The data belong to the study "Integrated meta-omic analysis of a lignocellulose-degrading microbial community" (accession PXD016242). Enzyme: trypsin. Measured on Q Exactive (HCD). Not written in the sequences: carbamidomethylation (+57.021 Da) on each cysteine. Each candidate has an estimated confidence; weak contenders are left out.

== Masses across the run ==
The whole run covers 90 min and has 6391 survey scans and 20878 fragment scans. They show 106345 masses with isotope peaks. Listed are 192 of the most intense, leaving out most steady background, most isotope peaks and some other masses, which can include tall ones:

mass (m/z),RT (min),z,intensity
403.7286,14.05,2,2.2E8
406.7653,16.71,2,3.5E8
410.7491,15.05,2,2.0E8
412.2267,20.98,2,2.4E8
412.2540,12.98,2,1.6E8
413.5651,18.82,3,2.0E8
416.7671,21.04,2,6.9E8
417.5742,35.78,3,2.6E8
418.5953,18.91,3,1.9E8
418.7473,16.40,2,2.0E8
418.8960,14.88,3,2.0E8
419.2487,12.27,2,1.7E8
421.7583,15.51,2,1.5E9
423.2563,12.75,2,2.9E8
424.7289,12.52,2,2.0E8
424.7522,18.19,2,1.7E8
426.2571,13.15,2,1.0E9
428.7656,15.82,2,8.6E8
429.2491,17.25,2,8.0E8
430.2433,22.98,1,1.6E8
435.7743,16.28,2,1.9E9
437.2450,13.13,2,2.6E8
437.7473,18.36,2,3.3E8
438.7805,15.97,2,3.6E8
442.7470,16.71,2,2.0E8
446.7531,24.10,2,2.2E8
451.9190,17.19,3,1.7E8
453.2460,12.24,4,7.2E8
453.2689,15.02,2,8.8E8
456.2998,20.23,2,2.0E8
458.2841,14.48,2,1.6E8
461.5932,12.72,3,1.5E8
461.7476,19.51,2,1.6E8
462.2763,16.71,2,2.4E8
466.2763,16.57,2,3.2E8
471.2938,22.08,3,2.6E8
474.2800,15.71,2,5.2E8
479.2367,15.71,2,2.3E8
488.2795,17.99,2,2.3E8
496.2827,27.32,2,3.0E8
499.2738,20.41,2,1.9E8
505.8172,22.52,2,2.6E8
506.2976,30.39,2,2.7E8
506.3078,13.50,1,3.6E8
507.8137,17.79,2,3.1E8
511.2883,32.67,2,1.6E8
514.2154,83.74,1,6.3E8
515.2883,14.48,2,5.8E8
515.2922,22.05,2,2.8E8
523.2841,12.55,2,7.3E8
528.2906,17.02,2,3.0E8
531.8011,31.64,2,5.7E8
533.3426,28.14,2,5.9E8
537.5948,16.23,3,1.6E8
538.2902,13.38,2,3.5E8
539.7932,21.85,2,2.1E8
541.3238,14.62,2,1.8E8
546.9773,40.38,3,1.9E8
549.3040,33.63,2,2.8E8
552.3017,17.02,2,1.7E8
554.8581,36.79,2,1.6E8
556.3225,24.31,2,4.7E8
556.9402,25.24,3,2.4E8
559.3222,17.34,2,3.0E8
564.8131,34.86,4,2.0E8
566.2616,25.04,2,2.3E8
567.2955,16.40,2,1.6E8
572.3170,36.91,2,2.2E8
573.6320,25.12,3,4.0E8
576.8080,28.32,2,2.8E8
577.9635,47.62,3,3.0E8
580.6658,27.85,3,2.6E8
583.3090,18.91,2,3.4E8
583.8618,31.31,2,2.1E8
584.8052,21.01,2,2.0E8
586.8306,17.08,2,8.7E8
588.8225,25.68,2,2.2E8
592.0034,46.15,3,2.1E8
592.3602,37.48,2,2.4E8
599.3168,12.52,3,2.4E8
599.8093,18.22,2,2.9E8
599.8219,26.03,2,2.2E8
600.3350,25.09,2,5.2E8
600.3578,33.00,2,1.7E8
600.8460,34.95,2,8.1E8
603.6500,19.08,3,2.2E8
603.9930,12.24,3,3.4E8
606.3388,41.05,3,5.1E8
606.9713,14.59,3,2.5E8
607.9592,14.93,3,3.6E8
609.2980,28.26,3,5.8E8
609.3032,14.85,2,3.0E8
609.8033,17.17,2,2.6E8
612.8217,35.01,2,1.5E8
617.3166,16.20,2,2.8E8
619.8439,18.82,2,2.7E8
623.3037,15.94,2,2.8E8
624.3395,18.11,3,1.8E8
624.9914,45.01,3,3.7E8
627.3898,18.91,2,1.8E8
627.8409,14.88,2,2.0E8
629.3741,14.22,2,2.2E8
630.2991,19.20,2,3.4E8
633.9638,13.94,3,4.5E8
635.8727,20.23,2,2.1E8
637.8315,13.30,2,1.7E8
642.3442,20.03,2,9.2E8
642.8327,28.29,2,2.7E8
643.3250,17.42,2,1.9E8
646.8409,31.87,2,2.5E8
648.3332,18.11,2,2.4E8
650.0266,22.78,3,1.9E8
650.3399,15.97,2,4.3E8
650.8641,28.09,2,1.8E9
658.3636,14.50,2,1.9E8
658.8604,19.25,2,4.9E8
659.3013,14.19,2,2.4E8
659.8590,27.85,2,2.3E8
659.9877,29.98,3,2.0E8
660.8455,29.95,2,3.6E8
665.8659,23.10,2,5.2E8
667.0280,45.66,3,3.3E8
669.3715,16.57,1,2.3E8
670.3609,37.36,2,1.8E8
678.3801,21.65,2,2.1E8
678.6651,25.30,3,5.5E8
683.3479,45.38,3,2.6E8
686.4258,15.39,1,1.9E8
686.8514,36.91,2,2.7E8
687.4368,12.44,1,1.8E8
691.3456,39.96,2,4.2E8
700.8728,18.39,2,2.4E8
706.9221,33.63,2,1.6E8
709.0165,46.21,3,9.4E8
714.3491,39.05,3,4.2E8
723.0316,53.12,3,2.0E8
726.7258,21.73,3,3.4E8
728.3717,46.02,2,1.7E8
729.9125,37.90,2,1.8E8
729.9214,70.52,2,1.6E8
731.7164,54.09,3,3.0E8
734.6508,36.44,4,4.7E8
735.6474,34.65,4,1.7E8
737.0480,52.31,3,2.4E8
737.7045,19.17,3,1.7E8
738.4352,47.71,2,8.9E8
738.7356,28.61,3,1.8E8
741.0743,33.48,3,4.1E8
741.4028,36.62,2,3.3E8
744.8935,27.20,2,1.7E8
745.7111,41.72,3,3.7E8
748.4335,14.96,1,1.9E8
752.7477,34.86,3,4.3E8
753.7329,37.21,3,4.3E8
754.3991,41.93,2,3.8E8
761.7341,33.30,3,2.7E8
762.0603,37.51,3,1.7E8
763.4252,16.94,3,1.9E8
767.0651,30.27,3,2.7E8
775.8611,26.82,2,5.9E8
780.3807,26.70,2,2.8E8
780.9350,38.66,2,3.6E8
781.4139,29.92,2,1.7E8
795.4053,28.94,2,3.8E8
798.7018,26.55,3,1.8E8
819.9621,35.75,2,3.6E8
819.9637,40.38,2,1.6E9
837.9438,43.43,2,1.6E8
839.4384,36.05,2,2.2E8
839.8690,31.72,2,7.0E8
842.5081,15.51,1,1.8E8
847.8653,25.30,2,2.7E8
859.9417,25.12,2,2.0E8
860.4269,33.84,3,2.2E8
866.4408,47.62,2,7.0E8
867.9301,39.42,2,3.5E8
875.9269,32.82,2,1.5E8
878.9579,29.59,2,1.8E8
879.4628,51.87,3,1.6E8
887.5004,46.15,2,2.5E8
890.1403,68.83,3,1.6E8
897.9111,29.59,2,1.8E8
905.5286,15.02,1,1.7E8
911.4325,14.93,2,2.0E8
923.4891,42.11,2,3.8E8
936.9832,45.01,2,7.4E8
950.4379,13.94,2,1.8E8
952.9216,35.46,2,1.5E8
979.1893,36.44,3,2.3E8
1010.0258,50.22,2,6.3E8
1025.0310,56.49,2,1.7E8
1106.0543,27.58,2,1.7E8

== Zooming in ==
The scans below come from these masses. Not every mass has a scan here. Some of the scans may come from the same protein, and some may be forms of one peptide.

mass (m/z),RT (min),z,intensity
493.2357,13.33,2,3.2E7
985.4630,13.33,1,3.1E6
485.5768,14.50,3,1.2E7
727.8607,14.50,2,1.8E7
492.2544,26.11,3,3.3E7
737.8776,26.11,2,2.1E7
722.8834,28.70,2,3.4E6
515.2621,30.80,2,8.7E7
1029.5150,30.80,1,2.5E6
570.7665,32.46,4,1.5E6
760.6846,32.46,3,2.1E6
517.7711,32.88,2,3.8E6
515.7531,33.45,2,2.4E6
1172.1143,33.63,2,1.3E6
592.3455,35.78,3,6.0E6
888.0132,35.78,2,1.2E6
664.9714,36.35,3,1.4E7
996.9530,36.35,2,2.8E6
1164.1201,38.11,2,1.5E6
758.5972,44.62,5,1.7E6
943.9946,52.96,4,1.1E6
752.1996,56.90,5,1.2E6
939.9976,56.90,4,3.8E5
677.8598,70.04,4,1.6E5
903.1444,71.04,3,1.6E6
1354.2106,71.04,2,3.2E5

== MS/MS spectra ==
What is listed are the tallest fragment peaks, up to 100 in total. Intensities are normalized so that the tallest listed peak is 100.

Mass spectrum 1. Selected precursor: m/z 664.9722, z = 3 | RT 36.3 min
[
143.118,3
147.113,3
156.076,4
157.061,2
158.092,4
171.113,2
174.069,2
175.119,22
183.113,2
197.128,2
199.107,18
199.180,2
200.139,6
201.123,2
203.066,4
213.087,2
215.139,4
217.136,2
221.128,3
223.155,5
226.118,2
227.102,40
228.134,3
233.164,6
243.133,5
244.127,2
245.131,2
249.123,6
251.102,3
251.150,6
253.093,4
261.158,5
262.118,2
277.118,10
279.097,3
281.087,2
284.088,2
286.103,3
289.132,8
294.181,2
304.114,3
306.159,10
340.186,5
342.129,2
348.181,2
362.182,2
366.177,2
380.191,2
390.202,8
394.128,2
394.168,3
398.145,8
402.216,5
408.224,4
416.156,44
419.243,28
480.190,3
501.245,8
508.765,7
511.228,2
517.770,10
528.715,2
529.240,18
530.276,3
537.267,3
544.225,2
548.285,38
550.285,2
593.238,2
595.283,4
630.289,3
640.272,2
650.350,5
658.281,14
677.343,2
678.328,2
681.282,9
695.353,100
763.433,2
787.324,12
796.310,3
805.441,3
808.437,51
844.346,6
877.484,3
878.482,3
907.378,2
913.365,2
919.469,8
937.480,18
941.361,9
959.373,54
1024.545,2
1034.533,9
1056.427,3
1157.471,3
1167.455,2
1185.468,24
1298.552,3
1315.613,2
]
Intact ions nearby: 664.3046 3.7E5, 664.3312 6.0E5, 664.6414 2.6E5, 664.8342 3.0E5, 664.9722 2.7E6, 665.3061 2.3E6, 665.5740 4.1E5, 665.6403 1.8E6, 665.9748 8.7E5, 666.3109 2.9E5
Peak identities:
y(1): 175.119
y(2): 306.159
y(3): 419.243
y(4): 548.285
y(5): 695.353
y(5)(2+): 348.181
y(6): 808.437
y(7): 937.480
y(8): 1034.533
y(8)(2+): 517.770
b(2): 279.097
b(3): 416.156
b(4): 529.240
b(5): 658.281
b(6): 787.324
b(6)(2+): 394.168
b(7): 844.346
b(8): 959.373
b(8)(2+): 480.190
b(9): 1056.427
b(9)(2+): 528.715
b(10): 1185.468
b(10)(2+): 593.238
b(11): 1298.552
y(1)-NH3: 158.092
y(2)-NH3: 289.132
y(3)-NH3: 402.216
y(4)-H2O: 530.276
y(5)-H2O: 677.343
y(5)-NH3: 678.328
y(7)-H2O: 919.469
y(8)-H2O(2+): 508.765
y(10)-NH3(2+): 595.283
b(3)-H2O: 398.145
b(4)-H2O: 511.228
b(5)-H2O: 640.272
b(8)-H2O: 941.361
b(10)-H2O: 1167.455
a(2): 251.102
a(4): 501.245
a(5): 630.289
a(10): 1157.471
PE-CO internal: 199.107
DP internal: 213.087
IE-CO internal: 215.139
LM-CO internal: 217.136
HI-CO internal: 223.155
PE internal: 227.102
IF-CO internal: 233.164
IE internal: 243.133
LM internal: 245.131
FE-CO internal: 249.123
HI internal: 251.150
DH internal: 253.093
IF internal: 261.158
FE internal: 277.118
PEI internal: 340.186
DPE internal: 342.129
HIE-H2O internal: 362.182
DHI internal: 366.177
HIE internal: 380.191
EIF internal: 390.202
Proposed peptide: YDHIEEGDPEIFELMR (prob. 99%)

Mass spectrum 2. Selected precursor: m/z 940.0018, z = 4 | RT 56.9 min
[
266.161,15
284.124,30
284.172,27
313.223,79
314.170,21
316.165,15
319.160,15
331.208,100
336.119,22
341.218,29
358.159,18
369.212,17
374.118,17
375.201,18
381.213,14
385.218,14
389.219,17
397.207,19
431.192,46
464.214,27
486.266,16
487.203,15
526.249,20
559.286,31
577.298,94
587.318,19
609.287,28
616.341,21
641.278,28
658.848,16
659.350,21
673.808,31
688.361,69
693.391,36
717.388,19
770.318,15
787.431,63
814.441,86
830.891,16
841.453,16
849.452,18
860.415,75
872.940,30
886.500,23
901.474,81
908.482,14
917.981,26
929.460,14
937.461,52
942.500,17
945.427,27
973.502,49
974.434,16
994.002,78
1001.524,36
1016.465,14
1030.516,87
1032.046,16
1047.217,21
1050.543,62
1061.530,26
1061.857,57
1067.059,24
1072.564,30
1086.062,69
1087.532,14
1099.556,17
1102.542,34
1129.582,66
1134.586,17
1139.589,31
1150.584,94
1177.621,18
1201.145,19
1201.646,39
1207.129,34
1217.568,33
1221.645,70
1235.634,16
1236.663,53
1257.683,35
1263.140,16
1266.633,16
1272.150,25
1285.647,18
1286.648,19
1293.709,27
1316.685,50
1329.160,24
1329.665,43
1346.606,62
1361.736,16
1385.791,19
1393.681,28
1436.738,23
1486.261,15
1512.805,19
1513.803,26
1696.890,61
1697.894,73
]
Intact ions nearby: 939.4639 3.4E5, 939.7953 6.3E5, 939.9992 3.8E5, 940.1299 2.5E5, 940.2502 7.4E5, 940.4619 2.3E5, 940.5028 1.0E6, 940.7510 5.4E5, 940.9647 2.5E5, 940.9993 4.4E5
Peak identities:
y(2): 284.172
y(3): 385.218
y(4): 486.266
y(5): 587.318
y(6): 688.361
y(7): 787.431
y(8): 886.500
y(9): 1001.524
y(10): 1072.564
y(12): 1316.685
y(12)(2+): 658.848
y(14): 1512.805
y(24)(2+): 1201.145
y(25)(2+): 1236.663
y(27)(2+): 1361.736
y(33)(3+): 1139.589
b(4): 341.218
b(12): 1285.647
b(17): 1696.890
y(2)-H2O: 266.161
a(4): 313.223
DVV internal: 314.170
PFA internal: 316.165
PSPV internal: 381.213
GAIF internal: 389.219
PFAD internal: 431.192
y(12)(2+) isotope: 659.350
y(24)(2+) isotope: 1201.646
b(12) isotope: 1286.648
y(14) isotope: 1513.803
b(17) isotope: 1697.894
Proposed peptide: VGAIFMVDMAHIAGLVAAGVHPSPVPFADVVTTTTHK (prob. 90%)

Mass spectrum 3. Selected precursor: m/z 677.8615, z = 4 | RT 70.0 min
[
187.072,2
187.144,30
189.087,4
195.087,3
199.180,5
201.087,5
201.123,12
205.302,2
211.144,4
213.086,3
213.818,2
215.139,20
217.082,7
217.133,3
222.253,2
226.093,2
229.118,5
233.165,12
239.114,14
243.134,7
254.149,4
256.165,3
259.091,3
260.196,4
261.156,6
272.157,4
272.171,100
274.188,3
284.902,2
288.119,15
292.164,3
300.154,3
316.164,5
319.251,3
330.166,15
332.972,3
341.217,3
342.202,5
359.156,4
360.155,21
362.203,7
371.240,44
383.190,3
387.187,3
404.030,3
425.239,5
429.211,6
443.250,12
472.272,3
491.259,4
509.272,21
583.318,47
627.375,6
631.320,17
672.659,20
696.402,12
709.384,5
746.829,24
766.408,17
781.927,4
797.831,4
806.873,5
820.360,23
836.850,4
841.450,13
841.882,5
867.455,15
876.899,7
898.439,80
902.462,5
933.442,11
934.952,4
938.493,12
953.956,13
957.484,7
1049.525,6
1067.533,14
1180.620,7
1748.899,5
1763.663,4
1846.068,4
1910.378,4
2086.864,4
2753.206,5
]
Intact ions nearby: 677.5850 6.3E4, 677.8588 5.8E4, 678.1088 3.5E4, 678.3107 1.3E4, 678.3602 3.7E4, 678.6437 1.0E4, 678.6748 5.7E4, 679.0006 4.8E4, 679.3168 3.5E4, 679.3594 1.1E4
Peak identities:
y(2): 261.156
y(3): 362.203
y(4): 509.272
y(6): 709.384
y(7): 766.408
y(8): 867.455
y(9): 938.493
y(10): 1067.533
y(11): 1180.620
b(2): 215.139
b(3): 330.166
b(4): 443.250
b(6): 627.375
b(9): 957.484
y(4)-H2O: 491.259
y(10)-H2O: 1049.525
b(4)-H2O: 425.239
a(2): 187.144
ASE internal: 288.119
EAV internal: 300.154
LDL internal: 342.202
ASEA internal: 359.156
SEAV internal: 387.187
Proposed peptide: TLDLIASENLASEAVLEATGSIFTNK picked at isotope +1 (prob. 99%)

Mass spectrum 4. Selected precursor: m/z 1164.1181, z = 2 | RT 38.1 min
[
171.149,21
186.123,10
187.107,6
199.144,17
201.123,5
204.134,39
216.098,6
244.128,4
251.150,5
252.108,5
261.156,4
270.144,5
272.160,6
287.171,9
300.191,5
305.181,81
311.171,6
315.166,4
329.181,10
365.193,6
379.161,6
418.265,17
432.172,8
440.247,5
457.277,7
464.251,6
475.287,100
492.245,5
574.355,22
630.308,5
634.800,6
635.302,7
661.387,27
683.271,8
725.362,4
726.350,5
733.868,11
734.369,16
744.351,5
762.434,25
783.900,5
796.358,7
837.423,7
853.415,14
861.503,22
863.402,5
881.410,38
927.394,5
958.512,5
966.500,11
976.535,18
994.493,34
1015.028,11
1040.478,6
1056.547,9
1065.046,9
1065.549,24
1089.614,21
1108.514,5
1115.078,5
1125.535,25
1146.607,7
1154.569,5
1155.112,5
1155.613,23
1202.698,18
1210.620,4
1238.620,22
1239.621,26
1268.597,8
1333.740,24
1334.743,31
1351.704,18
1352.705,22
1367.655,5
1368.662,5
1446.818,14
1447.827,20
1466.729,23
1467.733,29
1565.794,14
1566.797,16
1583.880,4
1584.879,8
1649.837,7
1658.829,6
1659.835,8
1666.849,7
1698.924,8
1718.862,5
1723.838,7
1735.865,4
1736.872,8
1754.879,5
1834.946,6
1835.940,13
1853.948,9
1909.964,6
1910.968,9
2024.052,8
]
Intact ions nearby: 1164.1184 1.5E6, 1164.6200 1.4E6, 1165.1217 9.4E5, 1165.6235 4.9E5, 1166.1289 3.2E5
Peak identities:
y(2): 204.134
y(3): 305.181
y(4): 418.265
y(5): 475.287
y(6): 574.355
y(7): 661.387
y(8): 762.434
y(9): 861.503
y(10): 976.535
y(11): 1089.614
y(12): 1202.698
y(13): 1333.740
y(14): 1446.818
y(15): 1583.880
y(21)(2+): 1065.046
b(2): 199.144
b(3): 300.191
b(7): 630.308
b(8): 744.351
b(9): 881.410
b(10): 994.493
b(11): 1125.535
b(12): 1238.620
b(13): 1351.704
b(14): 1466.729
b(14)(2+): 733.868
b(15): 1565.794
b(16): 1666.849
b(19): 1909.964
y(2)-H2O: 186.123
y(2)-NH3: 187.107
y(3)-H2O: 287.171
y(5)-H2O: 457.277
y(10)-H2O: 958.512
b(9)-H2O: 863.402
b(11)-NH3: 1108.514
b(14)-NH3(2+): 725.362
b(17)-H2O: 1735.865
b(18)-H2O: 1834.946
a(2): 171.149
a(9): 853.415
a(10): 966.500
a(12): 1210.620
parent-H2O(2+): 1155.112
parent-NH3(2+): 1155.613
VT internal: 201.123
TGG internal: 216.098
SVG internal: 244.128
HL internal: 251.150
NH internal: 252.108
GLT internal: 272.160
VTGG internal: 315.166
GLTG internal: 329.181
NHL internal: 365.193
b(14)(2+) isotope: 734.369
b(12) isotope: 1239.621
y(13) isotope: 1334.743
b(13) isotope: 1352.705
y(14) isotope: 1447.827
b(14) isotope: 1467.733
b(15) isotope: 1566.797
b(17)-H2O isotope: 1736.872
b(19) isotope: 1910.968
Proposed peptide: VVTGGTDNHLMLLDVTSVGLTGK (prob. 99%)

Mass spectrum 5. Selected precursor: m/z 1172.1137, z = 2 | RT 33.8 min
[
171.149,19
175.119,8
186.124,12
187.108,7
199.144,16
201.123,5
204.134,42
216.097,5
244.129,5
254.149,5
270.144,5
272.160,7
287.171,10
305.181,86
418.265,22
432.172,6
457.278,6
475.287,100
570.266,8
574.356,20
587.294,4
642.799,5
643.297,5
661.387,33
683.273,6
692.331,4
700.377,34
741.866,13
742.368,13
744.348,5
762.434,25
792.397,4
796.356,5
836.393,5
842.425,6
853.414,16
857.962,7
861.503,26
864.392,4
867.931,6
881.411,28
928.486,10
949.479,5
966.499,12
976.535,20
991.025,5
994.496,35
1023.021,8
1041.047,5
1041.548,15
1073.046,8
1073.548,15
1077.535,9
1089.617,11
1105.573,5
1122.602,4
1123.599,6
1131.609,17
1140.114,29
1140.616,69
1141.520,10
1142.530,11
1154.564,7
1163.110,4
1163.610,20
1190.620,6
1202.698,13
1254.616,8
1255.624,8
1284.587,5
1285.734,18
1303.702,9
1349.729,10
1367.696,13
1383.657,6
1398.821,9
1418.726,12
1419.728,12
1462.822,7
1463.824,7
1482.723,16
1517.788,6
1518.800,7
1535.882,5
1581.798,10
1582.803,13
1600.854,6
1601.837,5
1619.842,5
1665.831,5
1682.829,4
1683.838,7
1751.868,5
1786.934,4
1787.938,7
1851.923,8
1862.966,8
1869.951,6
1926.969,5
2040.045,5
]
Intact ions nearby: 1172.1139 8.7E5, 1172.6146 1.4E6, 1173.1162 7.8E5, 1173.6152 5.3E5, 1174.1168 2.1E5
Relative to scan 4, this peptide measures about 15.99 Da heavier. Recurring here: that scan's y(5), y(6), y(7), y(8), y(9), y(10), y(11) and y(12). Shifted by that mass, divided by the ion's charge: scan 4's b(11) to 1141.520, b(12) to 1254.616, b(13) to 1367.696, b(14) to 1482.723, b(14)(2+) to 741.866.
Peak identities:
y(2): 204.134
y(3): 305.181
y(4): 418.265
y(5): 475.287
y(6): 574.356
y(7): 661.387
y(8): 762.434
y(9): 861.503
y(10): 976.535
y(11): 1089.617
y(12): 1202.698
y(13): 1349.729
y(14): 1462.822
y(21)(2+): 1073.046
b(2): 199.144
b(8): 744.348
b(9): 881.411
b(10): 994.496
b(11): 1141.520
b(12): 1254.616
b(13): 1367.696
b(14): 1482.723
b(14)(2+): 741.866
b(15): 1581.798
b(16): 1682.829
y(2)-H2O: 186.124
y(2)-NH3: 187.108
y(3)-H2O: 287.171
y(5)-H2O: 457.278
y(13)-CH4SO: 1285.734
y(14)-CH4SO: 1398.821
y(15)-CH4SO: 1535.882
y(21)-CH4SO(2+): 1041.047
b(11)-CH4SO: 1077.535
b(12)-CH4SO: 1190.620
b(13)-CH4SO: 1303.702
b(14)-CH4SO: 1418.726
b(15)-CH4SO: 1517.788
b(17)-H2O: 1751.868
b(18)-NH3: 1851.923
a(2): 171.149
a(9): 853.414
a(10): 966.499
parent-CH4SO(2+): 1140.114
parent-H2O(2+): 1163.110
parent-NH3(2+): 1163.610
VT internal: 201.123
TGG internal: 216.097
SVG internal: 244.129
GLT-H2O internal: 254.149
GLT internal: 272.160
b(14)(2+) isotope: 742.368
y(21)(2+) isotope: 1073.548
parent-CH4SO(2+) isotope: 1140.616
b(11) isotope: 1142.530
b(12) isotope: 1255.624
b(14)-CH4SO isotope: 1419.728
y(14) isotope: 1463.824
b(15)-CH4SO isotope: 1518.800
b(15) isotope: 1582.803
b(16) isotope: 1683.838
Proposed peptide: VVTGGTDNHLM(ox)LLDVTSVGLTGK (prob. 99%)

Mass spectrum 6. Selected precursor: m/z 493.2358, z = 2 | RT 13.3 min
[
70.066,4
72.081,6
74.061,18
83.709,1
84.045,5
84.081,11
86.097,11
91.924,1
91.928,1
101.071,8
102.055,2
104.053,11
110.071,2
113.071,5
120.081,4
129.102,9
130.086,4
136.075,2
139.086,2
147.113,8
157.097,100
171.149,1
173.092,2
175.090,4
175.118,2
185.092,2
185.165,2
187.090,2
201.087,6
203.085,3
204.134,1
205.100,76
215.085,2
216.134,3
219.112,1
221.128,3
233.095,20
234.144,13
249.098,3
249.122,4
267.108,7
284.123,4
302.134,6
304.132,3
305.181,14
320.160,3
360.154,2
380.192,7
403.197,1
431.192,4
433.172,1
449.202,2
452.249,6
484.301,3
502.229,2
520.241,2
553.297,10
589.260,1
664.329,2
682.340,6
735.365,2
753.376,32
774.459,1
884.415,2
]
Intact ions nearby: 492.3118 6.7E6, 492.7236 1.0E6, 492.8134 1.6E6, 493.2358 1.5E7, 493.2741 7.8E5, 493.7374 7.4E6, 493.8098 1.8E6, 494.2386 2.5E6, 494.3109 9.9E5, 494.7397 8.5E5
Peak identities:
y(1): 147.113
y(2): 234.144
y(3): 305.181
y(4): 452.249
y(5): 553.297
y(6): 682.340
y(7): 753.376
y(8): 884.415
b(2): 233.095
b(3): 304.132
b(4): 433.172
y(1)-H2O: 129.102
y(1)-NH3: 130.086
y(2)-H2O: 216.134
y(6)-H2O: 664.329
y(7)-H2O: 735.365
b(2)-H2O: 215.085
a(1): 74.061
a(2): 205.100
AE-CO internal: 173.092
MA-CO internal: 175.090
AE internal: 201.087
MA internal: 203.085
FA internal: 219.112
TF-CO internal: 221.128
TF internal: 249.122
AET-H2O internal: 284.123
AET internal: 302.134
TFA internal: 320.160
AETF internal: 449.202
imm(E-H2O): 84.045
imm(K-NH3): 84.081
imm(E): 102.055
imm(M): 104.053
imm(F): 120.081
Proposed peptide: TMAETFASK (prob. 99%)

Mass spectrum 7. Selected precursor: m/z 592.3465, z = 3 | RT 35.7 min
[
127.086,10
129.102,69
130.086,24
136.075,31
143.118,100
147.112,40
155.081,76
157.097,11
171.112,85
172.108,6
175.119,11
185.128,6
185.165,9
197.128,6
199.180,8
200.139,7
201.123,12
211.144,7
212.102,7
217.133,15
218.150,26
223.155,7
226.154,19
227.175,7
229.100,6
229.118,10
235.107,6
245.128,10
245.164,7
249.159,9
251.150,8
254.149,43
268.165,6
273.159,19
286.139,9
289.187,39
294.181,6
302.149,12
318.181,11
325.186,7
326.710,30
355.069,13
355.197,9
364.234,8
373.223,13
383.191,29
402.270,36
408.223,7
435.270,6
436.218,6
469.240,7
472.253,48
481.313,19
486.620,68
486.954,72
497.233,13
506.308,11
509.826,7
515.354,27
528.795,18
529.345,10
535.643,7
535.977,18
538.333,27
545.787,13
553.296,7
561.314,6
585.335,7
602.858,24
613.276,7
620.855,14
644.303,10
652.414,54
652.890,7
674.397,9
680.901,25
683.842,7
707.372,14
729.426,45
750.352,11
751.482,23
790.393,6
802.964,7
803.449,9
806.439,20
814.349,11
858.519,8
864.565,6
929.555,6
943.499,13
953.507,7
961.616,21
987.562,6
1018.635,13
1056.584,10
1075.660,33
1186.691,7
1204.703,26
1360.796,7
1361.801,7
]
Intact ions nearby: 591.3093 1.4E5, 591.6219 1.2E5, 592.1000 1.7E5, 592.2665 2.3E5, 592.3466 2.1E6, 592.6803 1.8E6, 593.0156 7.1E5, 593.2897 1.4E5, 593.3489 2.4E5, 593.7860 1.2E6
Peak identities:
y(1): 147.112
y(2): 218.150
y(3): 289.187
y(4): 402.270
y(5): 515.354
y(6): 652.414
y(6)(2+): 326.710
y(7): 751.482
y(8): 864.565
y(9): 961.616
y(9)(2+): 481.313
y(10): 1018.635
y(10)(2+): 509.826
y(11): 1075.660
y(11)(2+): 538.333
y(12): 1204.703
y(12)(2+): 602.858
y(14): 1360.796
y(14)(2+): 680.901
y(15)(2+): 729.426
y(15)(3+): 486.620
y(16)(2+): 802.964
y(16)(3+): 535.643
b(2): 171.112
b(3): 318.181
b(5): 472.253
y(1)-H2O: 129.102
y(1)-NH3: 130.086
y(2)-H2O: 200.139
y(2)-NH3: 201.123
b(17)-NH3(2+): 806.439
a(2): 143.118
PG-CO internal: 127.086
PG internal: 155.081
GV internal: 157.097
IA internal: 185.128
II-CO internal: 199.180
PL internal: 211.144
GGP internal: 212.102
FP-CO internal: 217.133
HI-CO internal: 223.155
II internal: 227.175
VQ(deam) internal: 229.118
FP internal: 245.128
HI internal: 251.150
PGV internal: 254.149
GPL internal: 268.165
GVQ(deam) internal: 286.139
FPG internal: 302.149
GGPL internal: 325.186
HII internal: 364.234
PGVQ(deam) internal: 383.191
HIIA internal: 435.270
PGVQ(deam)GG internal: 497.233
y(15)(3+) isotope: 486.954
y(14) isotope: 1361.801
Proposed peptide: AVFPGVQ(deam)GGPLVHIIAAK (prob. 99%)

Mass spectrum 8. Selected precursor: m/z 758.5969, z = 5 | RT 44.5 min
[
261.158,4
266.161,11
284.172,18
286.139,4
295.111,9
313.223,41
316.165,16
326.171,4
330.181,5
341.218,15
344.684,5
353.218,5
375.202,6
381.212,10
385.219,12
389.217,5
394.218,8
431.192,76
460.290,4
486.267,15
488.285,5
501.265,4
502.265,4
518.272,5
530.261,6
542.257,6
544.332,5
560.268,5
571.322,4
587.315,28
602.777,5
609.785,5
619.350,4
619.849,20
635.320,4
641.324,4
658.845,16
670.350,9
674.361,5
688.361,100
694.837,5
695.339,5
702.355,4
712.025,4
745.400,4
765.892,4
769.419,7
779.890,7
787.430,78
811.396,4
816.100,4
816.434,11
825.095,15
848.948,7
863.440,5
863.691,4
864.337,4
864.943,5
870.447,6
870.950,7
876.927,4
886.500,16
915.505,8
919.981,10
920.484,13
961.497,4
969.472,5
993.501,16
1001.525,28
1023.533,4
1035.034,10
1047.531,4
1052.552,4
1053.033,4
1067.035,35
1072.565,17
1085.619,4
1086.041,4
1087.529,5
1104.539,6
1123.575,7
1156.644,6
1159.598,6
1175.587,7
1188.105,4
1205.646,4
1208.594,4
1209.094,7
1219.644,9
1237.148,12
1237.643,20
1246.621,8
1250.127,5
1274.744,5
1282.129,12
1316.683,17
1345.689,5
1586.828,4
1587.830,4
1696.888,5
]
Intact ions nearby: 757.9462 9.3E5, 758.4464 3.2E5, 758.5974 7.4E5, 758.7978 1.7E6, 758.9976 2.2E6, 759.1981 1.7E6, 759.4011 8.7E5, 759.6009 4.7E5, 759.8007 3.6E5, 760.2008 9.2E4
Compared with scan 2, the neutral mass is about 31.97 Da heavier. Shared peaks include that scan's y(5), y(6), y(7), y(8), y(9), y(10), y(12) and y(12)(2+).
Peak identities:
y(2): 284.172
y(3): 385.219
y(4): 486.267
y(5): 587.315
y(6): 688.361
y(6)(2+): 344.684
y(7): 787.430
y(7)(2+): 394.218
y(8): 886.500
y(9): 1001.525
y(9)(2+): 501.265
y(10): 1072.565
y(12): 1316.683
y(12)(2+): 658.845
y(16): 1696.888
y(16)(2+): 848.948
b(4): 341.218
b(5): 488.285
b(6): 635.320
b(11)(2+): 602.777
b(13)(2+): 694.837
b(15)(2+): 779.890
b(17)(2+): 864.943
b(25)(2+): 1237.148
b(25)(3+): 825.095
y(2)-H2O: 266.161
y(6)-H2O: 670.350
y(7)-H2O: 769.419
b(6)-CH4SO: 571.322
a(4): 313.223
a(5): 460.290
IF internal: 261.158
ADV internal: 286.139
FM(ox) internal: 295.111
PFA internal: 316.165
PSPV internal: 381.212
GAIF internal: 389.217
PFAD internal: 431.192
PFADV internal: 530.261
b(13)(2+) isotope: 695.339
b(25)(2+) isotope: 1237.643
Proposed peptide: VGAIFM(ox)VDM(ox)AHIAGLVAAGVHPSPVPFADVVTTTTHK (prob. 99%)

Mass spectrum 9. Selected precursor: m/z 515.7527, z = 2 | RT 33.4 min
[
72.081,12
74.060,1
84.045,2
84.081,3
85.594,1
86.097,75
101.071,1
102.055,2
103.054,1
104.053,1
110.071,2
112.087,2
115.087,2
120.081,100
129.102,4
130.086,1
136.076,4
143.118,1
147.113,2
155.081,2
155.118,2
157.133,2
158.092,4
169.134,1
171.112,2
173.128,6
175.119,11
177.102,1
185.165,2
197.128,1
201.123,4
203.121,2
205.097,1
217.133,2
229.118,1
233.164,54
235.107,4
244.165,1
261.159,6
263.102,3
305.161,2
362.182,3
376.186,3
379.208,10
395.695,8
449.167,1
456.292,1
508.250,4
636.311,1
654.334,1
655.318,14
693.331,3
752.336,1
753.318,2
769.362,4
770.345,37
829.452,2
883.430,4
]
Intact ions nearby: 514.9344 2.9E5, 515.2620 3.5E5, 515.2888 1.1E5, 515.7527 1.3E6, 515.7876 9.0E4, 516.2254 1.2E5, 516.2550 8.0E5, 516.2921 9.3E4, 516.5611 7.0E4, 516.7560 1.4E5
Peak identities:
y(1): 175.119
y(3): 379.208
y(4): 508.250
y(5): 655.318
y(6): 770.345
y(7): 883.430
b(2): 261.159
b(3): 376.186
y(1)-NH3: 158.092
y(2)-NH3: 305.161
y(3)-NH3: 362.182
y(6)-H2O: 752.336
y(6)-NH3: 753.318
a(2): 233.164
GF-CO internal: 177.102
ID-CO internal: 201.123
GF internal: 205.097
ID internal: 229.118
DF-CO internal: 235.107
DF internal: 263.102
DFQ(deam)G internal: 449.167
imm(L/I): 86.097
imm(R-NH3): 112.087
imm(F): 120.081
Proposed peptide: FIDFQ(deam)GFR (prob. 99%)

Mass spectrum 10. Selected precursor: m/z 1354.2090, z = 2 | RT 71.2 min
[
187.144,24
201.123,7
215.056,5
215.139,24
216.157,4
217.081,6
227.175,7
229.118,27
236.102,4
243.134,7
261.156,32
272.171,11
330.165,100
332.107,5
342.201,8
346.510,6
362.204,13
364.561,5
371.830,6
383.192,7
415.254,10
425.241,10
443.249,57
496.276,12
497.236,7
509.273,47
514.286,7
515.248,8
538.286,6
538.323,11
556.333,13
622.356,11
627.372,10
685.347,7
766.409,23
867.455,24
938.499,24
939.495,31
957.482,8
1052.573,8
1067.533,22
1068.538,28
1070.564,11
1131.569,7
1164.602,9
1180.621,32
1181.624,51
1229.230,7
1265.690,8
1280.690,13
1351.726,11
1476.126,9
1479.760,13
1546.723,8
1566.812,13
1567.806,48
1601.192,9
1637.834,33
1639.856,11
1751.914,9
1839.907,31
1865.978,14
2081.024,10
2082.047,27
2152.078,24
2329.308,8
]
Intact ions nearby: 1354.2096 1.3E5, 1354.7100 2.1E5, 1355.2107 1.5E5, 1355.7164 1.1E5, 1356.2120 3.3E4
Peak identities:
y(2): 261.156
y(3): 362.204
y(4): 509.273
y(5): 622.356
y(7): 766.409
y(8): 867.455
y(9): 938.499
y(10): 1067.533
y(11): 1180.621
y(14): 1479.760
y(15): 1566.812
y(16): 1637.834
y(20): 2081.024
y(21): 2152.078
b(2): 215.139
b(3): 330.165
b(4): 443.249
b(5): 556.333
b(6): 627.372
b(9): 957.482
b(10): 1070.564
b(4)-H2O: 425.241
b(5)-H2O: 538.323
b(10)-H2O: 1052.573
b(17)-H2O: 1751.914
a(2): 187.144
a(4): 415.254
SI internal: 201.123
SE internal: 217.081
LI internal: 227.175
LD internal: 229.118
LE internal: 243.134
LDL internal: 342.201
y(10) isotope: 1068.538
Proposed peptide: TLDLIASENLASEAVLEATGSIFTNK (prob. 99%)

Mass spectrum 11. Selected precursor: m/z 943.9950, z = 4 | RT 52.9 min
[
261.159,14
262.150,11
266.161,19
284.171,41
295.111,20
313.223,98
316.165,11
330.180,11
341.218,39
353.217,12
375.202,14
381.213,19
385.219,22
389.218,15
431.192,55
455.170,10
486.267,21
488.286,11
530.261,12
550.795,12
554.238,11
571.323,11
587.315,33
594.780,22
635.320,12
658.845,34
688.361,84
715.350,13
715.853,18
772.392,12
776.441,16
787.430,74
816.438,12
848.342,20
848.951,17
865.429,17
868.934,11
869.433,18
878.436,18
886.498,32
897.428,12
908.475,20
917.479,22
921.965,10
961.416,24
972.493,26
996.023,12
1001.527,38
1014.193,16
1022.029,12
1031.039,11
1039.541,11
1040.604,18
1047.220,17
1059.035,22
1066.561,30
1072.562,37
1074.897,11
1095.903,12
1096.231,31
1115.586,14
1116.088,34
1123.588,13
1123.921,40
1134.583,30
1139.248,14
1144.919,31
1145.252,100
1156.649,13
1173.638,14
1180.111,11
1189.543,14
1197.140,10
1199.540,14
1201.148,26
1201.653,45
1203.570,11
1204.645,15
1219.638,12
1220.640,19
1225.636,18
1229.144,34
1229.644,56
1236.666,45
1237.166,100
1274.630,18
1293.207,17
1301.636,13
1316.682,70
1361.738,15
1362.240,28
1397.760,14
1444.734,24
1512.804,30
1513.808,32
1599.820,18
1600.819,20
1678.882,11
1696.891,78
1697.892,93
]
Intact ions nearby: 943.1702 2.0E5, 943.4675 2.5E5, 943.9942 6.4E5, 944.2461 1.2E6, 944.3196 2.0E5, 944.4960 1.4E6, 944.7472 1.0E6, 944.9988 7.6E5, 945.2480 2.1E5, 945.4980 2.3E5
Compared with scan 8, the neutral mass is about 16.00 Da lighter. The peaks in common include that scan's y(7), y(8), y(9), y(10), y(12), y(12)(2+), y(16) and y(16)(2+). Shifted by that mass, divided by the ion's charge: scan 8's b(11)(2+) to 594.780, b(25)(2+) to 1229.144.
Peak identities:
y(2): 284.171
y(3): 385.219
y(4): 486.267
y(5): 587.315
y(6): 688.361
y(7): 787.430
y(8): 886.498
y(9): 1001.527
y(10): 1072.562
y(11): 1219.638
y(12): 1316.682
y(12)(2+): 658.845
y(14): 1512.804
y(16): 1696.891
y(16)(2+): 848.951
y(17)(2+): 917.479
y(20)(2+): 1031.039
y(21)(2+): 1066.561
y(22)(2+): 1116.088
y(24)(2+): 1201.148
y(25)(2+): 1236.666
y(26)(2+): 1293.207
y(27)(2+): 1361.738
y(32)(3+): 1095.903
y(33)(3+): 1144.919
b(4): 341.218
b(5): 488.286
b(6): 635.320
b(11)(2+): 594.780
b(12): 1301.636
b(14)(2+): 715.350
b(25)(2+): 1229.144
y(2)-H2O: 266.161
y(16)-H2O: 1678.882
y(17)-H2O(2+): 908.475
y(20)-H2O(2+): 1022.029
b(6)-CH4SO: 571.323
a(4): 313.223
IF internal: 261.159
FM(ox) internal: 295.111
PFA internal: 316.165
PSPV internal: 381.213
GAIF internal: 389.218
PFAD internal: 431.192
DMAH internal: 455.170
PFADV internal: 530.261
b(14)(2+) isotope: 715.853
y(32)(3+) isotope: 1096.231
y(33)(3+) isotope: 1145.252
y(24)(2+) isotope: 1201.653
b(25)(2+) isotope: 1229.644
y(25)(2+) isotope: 1237.166
y(27)(2+) isotope: 1362.240
y(14) isotope: 1513.808
y(16) isotope: 1697.892
Proposed peptide: VGAIFM(ox)VDMAHIAGLVAAGVHPSPVPFADVVTTTTHK (prob. 80%); else VGAIFMVDM(ox)AHIAGLVAAGVHPSPVPFADVVTTTTHK (prob. 15%)

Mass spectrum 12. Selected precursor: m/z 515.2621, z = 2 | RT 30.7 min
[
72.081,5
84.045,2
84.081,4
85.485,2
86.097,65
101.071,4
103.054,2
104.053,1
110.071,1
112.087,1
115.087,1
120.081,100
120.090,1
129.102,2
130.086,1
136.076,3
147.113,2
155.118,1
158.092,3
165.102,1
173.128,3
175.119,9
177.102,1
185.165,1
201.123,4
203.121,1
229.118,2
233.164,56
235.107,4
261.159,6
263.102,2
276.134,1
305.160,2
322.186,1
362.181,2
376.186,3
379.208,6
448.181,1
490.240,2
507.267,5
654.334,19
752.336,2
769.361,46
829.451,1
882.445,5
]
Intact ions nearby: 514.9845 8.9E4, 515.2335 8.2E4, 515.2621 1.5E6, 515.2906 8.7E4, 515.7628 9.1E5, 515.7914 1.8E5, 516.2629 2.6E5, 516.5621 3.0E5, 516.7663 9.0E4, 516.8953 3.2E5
Compared with scan 9, the neutral mass is about 0.98 Da lighter. Shared peaks include scan 9's b(2), b(3), y(1) and y(3). Moved by the same mass: that scan's y(4) to 507.267, y(5) to 654.334, y(6) to 769.361, y(7) to 882.445.
Peak identities:
y(1): 175.119
y(2): 322.186
y(3): 379.208
y(4): 507.267
y(5): 654.334
y(6): 769.361
y(7): 882.445
b(2): 261.159
b(3): 376.186
y(1)-NH3: 158.092
y(2)-NH3: 305.160
y(3)-NH3: 362.181
y(4)-NH3: 490.240
y(6)-NH3: 752.336
a(2): 233.164
ID-CO internal: 201.123
ID internal: 229.118
DF-CO internal: 235.107
DF internal: 263.102
FQ internal: 276.134
DFQG internal: 448.181
imm(Q-NH3): 84.045
imm(L/I): 86.097
imm(Q): 101.071
imm(R-NH3): 112.087
imm(F): 120.081
Proposed peptide: FIDFQGFR (prob. 99%)

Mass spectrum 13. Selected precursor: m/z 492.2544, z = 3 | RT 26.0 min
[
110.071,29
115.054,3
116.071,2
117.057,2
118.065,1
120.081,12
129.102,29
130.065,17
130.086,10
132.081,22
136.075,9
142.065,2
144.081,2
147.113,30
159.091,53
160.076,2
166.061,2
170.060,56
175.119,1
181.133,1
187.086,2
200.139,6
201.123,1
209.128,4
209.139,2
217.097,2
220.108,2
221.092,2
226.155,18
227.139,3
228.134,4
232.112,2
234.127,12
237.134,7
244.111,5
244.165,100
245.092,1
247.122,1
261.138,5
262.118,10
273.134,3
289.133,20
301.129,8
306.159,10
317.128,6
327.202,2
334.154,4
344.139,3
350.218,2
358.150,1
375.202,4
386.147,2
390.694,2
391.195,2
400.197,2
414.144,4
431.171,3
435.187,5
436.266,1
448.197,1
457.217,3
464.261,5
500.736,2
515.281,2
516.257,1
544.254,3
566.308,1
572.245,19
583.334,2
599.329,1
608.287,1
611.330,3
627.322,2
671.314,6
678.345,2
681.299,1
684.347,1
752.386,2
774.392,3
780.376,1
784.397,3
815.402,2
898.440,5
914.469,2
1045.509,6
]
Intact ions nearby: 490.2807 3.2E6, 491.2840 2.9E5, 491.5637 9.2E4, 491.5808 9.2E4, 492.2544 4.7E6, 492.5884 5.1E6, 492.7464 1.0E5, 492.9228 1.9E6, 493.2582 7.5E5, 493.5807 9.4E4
Peak identities:
y(1): 147.113
y(2): 244.165
y(5): 515.281
y(6): 678.345
y(7): 815.402
y(8): 914.469
b(2): 334.154
b(3): 448.197
y(1)-H2O: 129.102
y(1)-NH3: 130.086
y(2)-H2O: 226.155
y(2)-NH3: 227.139
b(3)-NH3: 431.171
b(4)-NH3: 544.254
b(6)-NH3: 780.376
b(6)-NH3(2+): 390.694
b(8)-NH3(2+): 500.736
a(2): 306.159
NI-CO internal: 200.139
VH-CO internal: 209.139
YG internal: 221.092
NI internal: 228.134
VH internal: 237.134
FN internal: 262.118
HY-CO internal: 273.134
HY internal: 301.129
NIV internal: 327.202
IVH internal: 350.218
HYG internal: 358.150
FNI internal: 375.202
VHY internal: 400.197
YGVD internal: 435.187
VHYG internal: 457.217
NIVH internal: 464.261
imm(H): 110.071
imm(F): 120.081
imm(Y): 136.075
imm(W): 159.091
Proposed peptide: WFNIVHYGVDPK (prob. 99%)

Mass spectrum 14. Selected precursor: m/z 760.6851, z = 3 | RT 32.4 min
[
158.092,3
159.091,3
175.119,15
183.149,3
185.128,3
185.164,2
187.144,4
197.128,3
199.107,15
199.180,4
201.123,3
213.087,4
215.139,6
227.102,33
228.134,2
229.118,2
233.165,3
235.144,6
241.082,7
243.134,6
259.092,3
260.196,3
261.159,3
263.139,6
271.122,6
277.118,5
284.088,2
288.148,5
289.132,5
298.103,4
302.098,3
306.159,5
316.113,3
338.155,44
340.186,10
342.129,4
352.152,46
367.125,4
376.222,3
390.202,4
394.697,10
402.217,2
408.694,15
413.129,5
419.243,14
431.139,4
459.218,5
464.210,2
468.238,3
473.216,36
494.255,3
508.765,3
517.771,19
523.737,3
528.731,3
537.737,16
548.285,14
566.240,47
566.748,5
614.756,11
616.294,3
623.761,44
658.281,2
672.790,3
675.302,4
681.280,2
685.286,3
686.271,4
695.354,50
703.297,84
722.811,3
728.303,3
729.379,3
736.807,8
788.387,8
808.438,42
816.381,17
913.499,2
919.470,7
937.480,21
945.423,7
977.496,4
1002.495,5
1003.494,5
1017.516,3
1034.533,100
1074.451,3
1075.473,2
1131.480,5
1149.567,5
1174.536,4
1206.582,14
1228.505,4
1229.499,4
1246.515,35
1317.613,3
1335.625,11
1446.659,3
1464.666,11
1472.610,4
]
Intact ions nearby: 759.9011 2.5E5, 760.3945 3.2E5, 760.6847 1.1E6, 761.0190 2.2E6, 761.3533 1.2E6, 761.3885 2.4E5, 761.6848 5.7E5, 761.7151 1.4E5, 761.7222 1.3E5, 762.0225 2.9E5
Against scan 1, the neutral mass is about 287.14 Da heavier. Recurring here: that scan's y(2), y(3), y(4), y(5), y(6), y(7), y(8) and y(8)(2+). Moved by the same mass, divided by the ion's charge: scan 1's b(2) to 566.240 (b(4) here), b(3) to 703.297 (b(5) here), b(4) to 816.381 (b(6) here), b(5) to 945.423 (b(7) here), b(6)(2+) to 537.737 (b(8)(2+) here).
Peak identities:
y(1): 175.119
y(2): 306.159
y(3): 419.243
y(4): 548.285
y(5): 695.354
y(6): 808.438
y(7): 937.480
y(8): 1034.533
y(8)(2+): 517.771
y(9): 1149.567
y(10): 1206.582
y(11): 1335.625
y(12): 1464.666
b(2): 288.148
b(4): 566.240
b(5): 703.297
b(5)(2+): 352.152
b(6): 816.381
b(6)(2+): 408.694
b(7): 945.423
b(7)(2+): 473.216
b(8)(2+): 537.737
b(9): 1131.480
b(10): 1246.515
b(10)(2+): 623.761
b(12): 1472.610
b(12)(2+): 736.807
y(1)-NH3: 158.092
y(2)-NH3: 289.132
y(3)-NH3: 402.217
y(7)-H2O: 919.470
y(8)-H2O(2+): 508.765
y(11)-H2O: 1317.613
y(12)-H2O: 1446.659
b(2)-NH3: 271.122
b(5)-H2O: 685.286
b(5)-NH3: 686.271
b(7)-H2O(2+): 464.210
b(8)-H2O(2+): 528.731
b(10)-H2O: 1228.505
b(10)-NH3: 1229.499
b(10)-H2O(2+): 614.756
a(5): 675.302
a(6): 788.387
PE-CO internal: 199.107
DP internal: 213.087
IE-CO internal: 215.139
PE internal: 227.102
IF-CO internal: 233.165
EE-H2O internal: 241.082
IE internal: 243.134
EE internal: 259.092
IF internal: 261.159
FE internal: 277.118
EGD-H2O internal: 284.088
EEG-H2O internal: 298.103
EGD internal: 302.098
EEG internal: 316.113
PEI internal: 340.186
DPE internal: 342.129
EIF internal: 390.202
EEGD internal: 431.139
PEIFE internal: 616.294
PEIFEL internal: 729.379
Proposed peptide: MRYDHIEEGDPEIFELMR (prob. 99%)

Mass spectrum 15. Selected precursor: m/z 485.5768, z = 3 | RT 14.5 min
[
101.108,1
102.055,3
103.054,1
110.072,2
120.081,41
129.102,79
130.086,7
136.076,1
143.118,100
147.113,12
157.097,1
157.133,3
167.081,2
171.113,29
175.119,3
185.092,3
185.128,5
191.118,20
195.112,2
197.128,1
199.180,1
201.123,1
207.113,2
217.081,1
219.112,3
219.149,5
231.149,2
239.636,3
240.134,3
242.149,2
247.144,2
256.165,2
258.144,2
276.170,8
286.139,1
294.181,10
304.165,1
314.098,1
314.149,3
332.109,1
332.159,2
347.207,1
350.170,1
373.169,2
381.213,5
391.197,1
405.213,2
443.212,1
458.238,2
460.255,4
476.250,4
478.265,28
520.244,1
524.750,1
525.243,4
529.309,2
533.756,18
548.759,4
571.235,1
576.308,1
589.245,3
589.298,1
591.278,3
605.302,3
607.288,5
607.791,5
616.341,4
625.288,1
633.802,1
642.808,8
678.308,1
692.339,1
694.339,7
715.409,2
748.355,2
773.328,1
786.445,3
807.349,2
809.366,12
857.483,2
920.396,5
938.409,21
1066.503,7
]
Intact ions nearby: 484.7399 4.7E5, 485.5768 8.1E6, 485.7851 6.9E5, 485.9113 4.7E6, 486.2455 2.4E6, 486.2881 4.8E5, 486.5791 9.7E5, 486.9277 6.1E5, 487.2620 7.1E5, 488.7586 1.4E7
Peak identities:
y(1): 147.113
y(2): 294.181
y(3): 381.213
y(4): 478.265
y(4)(2+): 239.636
y(6): 694.339
y(7): 809.366
y(8): 938.409
y(9): 1066.503
y(9)(2+): 533.756
y(10)(2+): 607.288
y(11)(2+): 642.808
y(12)(2+): 692.339
b(2): 171.113
b(3): 242.149
y(1)-H2O: 129.102
y(1)-NH3: 130.086
y(2)-H2O: 276.170
y(4)-H2O: 460.255
y(5)-H2O: 589.298
y(8)-H2O: 920.396
y(9)-H2O(2+): 524.750
y(9)-NH3(2+): 525.243
y(11)-H2O(2+): 633.802
a(2): 143.118
PS-CO internal: 157.097
PS-H2O internal: 167.081
PS internal: 185.092
AF-CO internal: 191.118
SE internal: 217.081
AF internal: 219.112
KE-H2O internal: 240.134
KE internal: 258.144
EDS-H2O internal: 314.098
PSF-H2O internal: 314.149
EDS internal: 332.109
PSF internal: 332.159
AFK internal: 347.207
KED internal: 373.169
FKE internal: 405.213
AFKE internal: 476.250
imm(K): 101.108
imm(E): 102.055
imm(F): 120.081
y(10)(2+) isotope: 607.791
Proposed peptide: AVAFKEDSEPSFK (prob. 99%)

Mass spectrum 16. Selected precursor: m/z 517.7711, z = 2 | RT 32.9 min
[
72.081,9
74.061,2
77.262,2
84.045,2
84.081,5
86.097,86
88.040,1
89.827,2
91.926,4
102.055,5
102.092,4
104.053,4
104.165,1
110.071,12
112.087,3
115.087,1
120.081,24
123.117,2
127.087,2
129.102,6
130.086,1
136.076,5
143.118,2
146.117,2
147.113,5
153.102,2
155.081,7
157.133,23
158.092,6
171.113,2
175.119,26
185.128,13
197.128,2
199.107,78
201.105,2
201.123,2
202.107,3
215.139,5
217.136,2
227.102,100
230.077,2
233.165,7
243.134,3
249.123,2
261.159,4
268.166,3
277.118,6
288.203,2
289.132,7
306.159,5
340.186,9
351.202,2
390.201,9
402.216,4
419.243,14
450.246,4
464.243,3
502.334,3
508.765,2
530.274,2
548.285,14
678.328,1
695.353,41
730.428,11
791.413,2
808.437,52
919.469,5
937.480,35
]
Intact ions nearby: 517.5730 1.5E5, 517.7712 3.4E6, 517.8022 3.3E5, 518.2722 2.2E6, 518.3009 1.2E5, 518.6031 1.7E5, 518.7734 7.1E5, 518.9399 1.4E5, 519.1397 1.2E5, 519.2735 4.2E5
Compared with scan 1, the neutral mass is about 958.37 Da lighter. The peaks in common include that scan's y(1), y(2), y(3), y(4), y(5), y(6) and y(7). Moved by the same mass: that scan's b(10) to 227.102 (b(2) here), b(11) to 340.186 (b(3) here).
Peak identities:
y(1): 175.119
y(2): 306.159
y(3): 419.243
y(4): 548.285
y(5): 695.353
y(6): 808.437
y(7): 937.480
b(2): 227.102
b(3): 340.186
y(1)-NH3: 158.092
y(2)-NH3: 289.132
y(3)-NH3: 402.216
y(4)-H2O: 530.274
y(5)-NH3: 678.328
y(6)-NH3: 791.413
y(7)-H2O: 919.469
a(2): 199.107
parent-H2O(2+): 508.765
EI-CO internal: 215.139
IF-CO internal: 233.165
EI internal: 243.134
FE-CO internal: 249.123
IF internal: 261.159
FE internal: 277.118
EIF internal: 390.201
imm(E-H2O): 84.045
imm(L/I): 86.097
imm(E): 102.055
imm(M): 104.053
imm(R-NH3): 112.087
imm(F): 120.081
Proposed peptide: PEIFELMR (prob. 99%)

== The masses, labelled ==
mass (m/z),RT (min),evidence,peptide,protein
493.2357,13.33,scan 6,TMAETFASK,glyA
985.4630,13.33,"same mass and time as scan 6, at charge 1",TMAETFASK,glyA
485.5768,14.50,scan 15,AVAFKEDSEPSFK,glyA
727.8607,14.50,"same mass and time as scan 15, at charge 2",AVAFKEDSEPSFK,glyA
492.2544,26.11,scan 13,WFNIVHYGVDPK,glyA
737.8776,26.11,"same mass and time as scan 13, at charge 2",WFNIVHYGVDPK,glyA
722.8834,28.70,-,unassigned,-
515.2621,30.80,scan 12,FIDFQGFR,glyA
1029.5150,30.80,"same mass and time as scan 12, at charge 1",FIDFQGFR,glyA
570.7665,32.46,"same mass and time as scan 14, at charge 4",MRYDHIEEGDPEIFELMR,glyA
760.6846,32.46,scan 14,MRYDHIEEGDPEIFELMR,glyA
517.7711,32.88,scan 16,PEIFELMR,glyA
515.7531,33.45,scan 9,FIDFQ(deam)GFR,glyA
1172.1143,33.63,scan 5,VVTGGTDNHLM(ox)LLDVTSVGLTGK,glyA
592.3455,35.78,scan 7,AVFPGVQ(deam)GGPLVHIIAAK,glyA
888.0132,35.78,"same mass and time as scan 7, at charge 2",AVFPGVQ(deam)GGPLVHIIAAK,glyA
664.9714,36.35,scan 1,YDHIEEGDPEIFELMR,glyA
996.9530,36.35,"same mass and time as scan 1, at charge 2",YDHIEEGDPEIFELMR,glyA
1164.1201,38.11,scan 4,VVTGGTDNHLMLLDVTSVGLTGK,glyA
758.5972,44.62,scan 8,VGAIFM(ox)VDM(ox)AHIAGLVAAGVHPSPVPFADVVTTTTHK,glyA
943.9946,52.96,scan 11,VGAIFM(ox)VDMAHIAGLVAAGVHPSPVPFADVVTTTTHK (site uncertain),glyA
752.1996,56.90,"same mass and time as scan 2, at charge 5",VGAIFMVDMAHIAGLVAAGVHPSPVPFADVVTTTTHK,glyA
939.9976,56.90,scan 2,VGAIFMVDMAHIAGLVAAGVHPSPVPFADVVTTTTHK,glyA
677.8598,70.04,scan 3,TLDLIASENLASEAVLEATGSIFTNK picked at isotope +1,glyA
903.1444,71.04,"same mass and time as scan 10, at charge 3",TLDLIASENLASEAVLEATGSIFTNK,glyA
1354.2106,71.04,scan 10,TLDLIASENLASEAVLEATGSIFTNK,glyA

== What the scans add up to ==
- Scans 1, 2, 3, 4, 5, 6, 7, 8, 9, 10, 11, 12, 13, 14, 15 and 16: 11 peptides of Serine hydroxymethyltransferase (glyA, B5Y8G6, Coprothermobacter proteolyticus). These scans cover residues 1-18, 27-52, 137-148, 179-186, 192-228, 251-281, 293-301 and 305-327 of its 415 residues.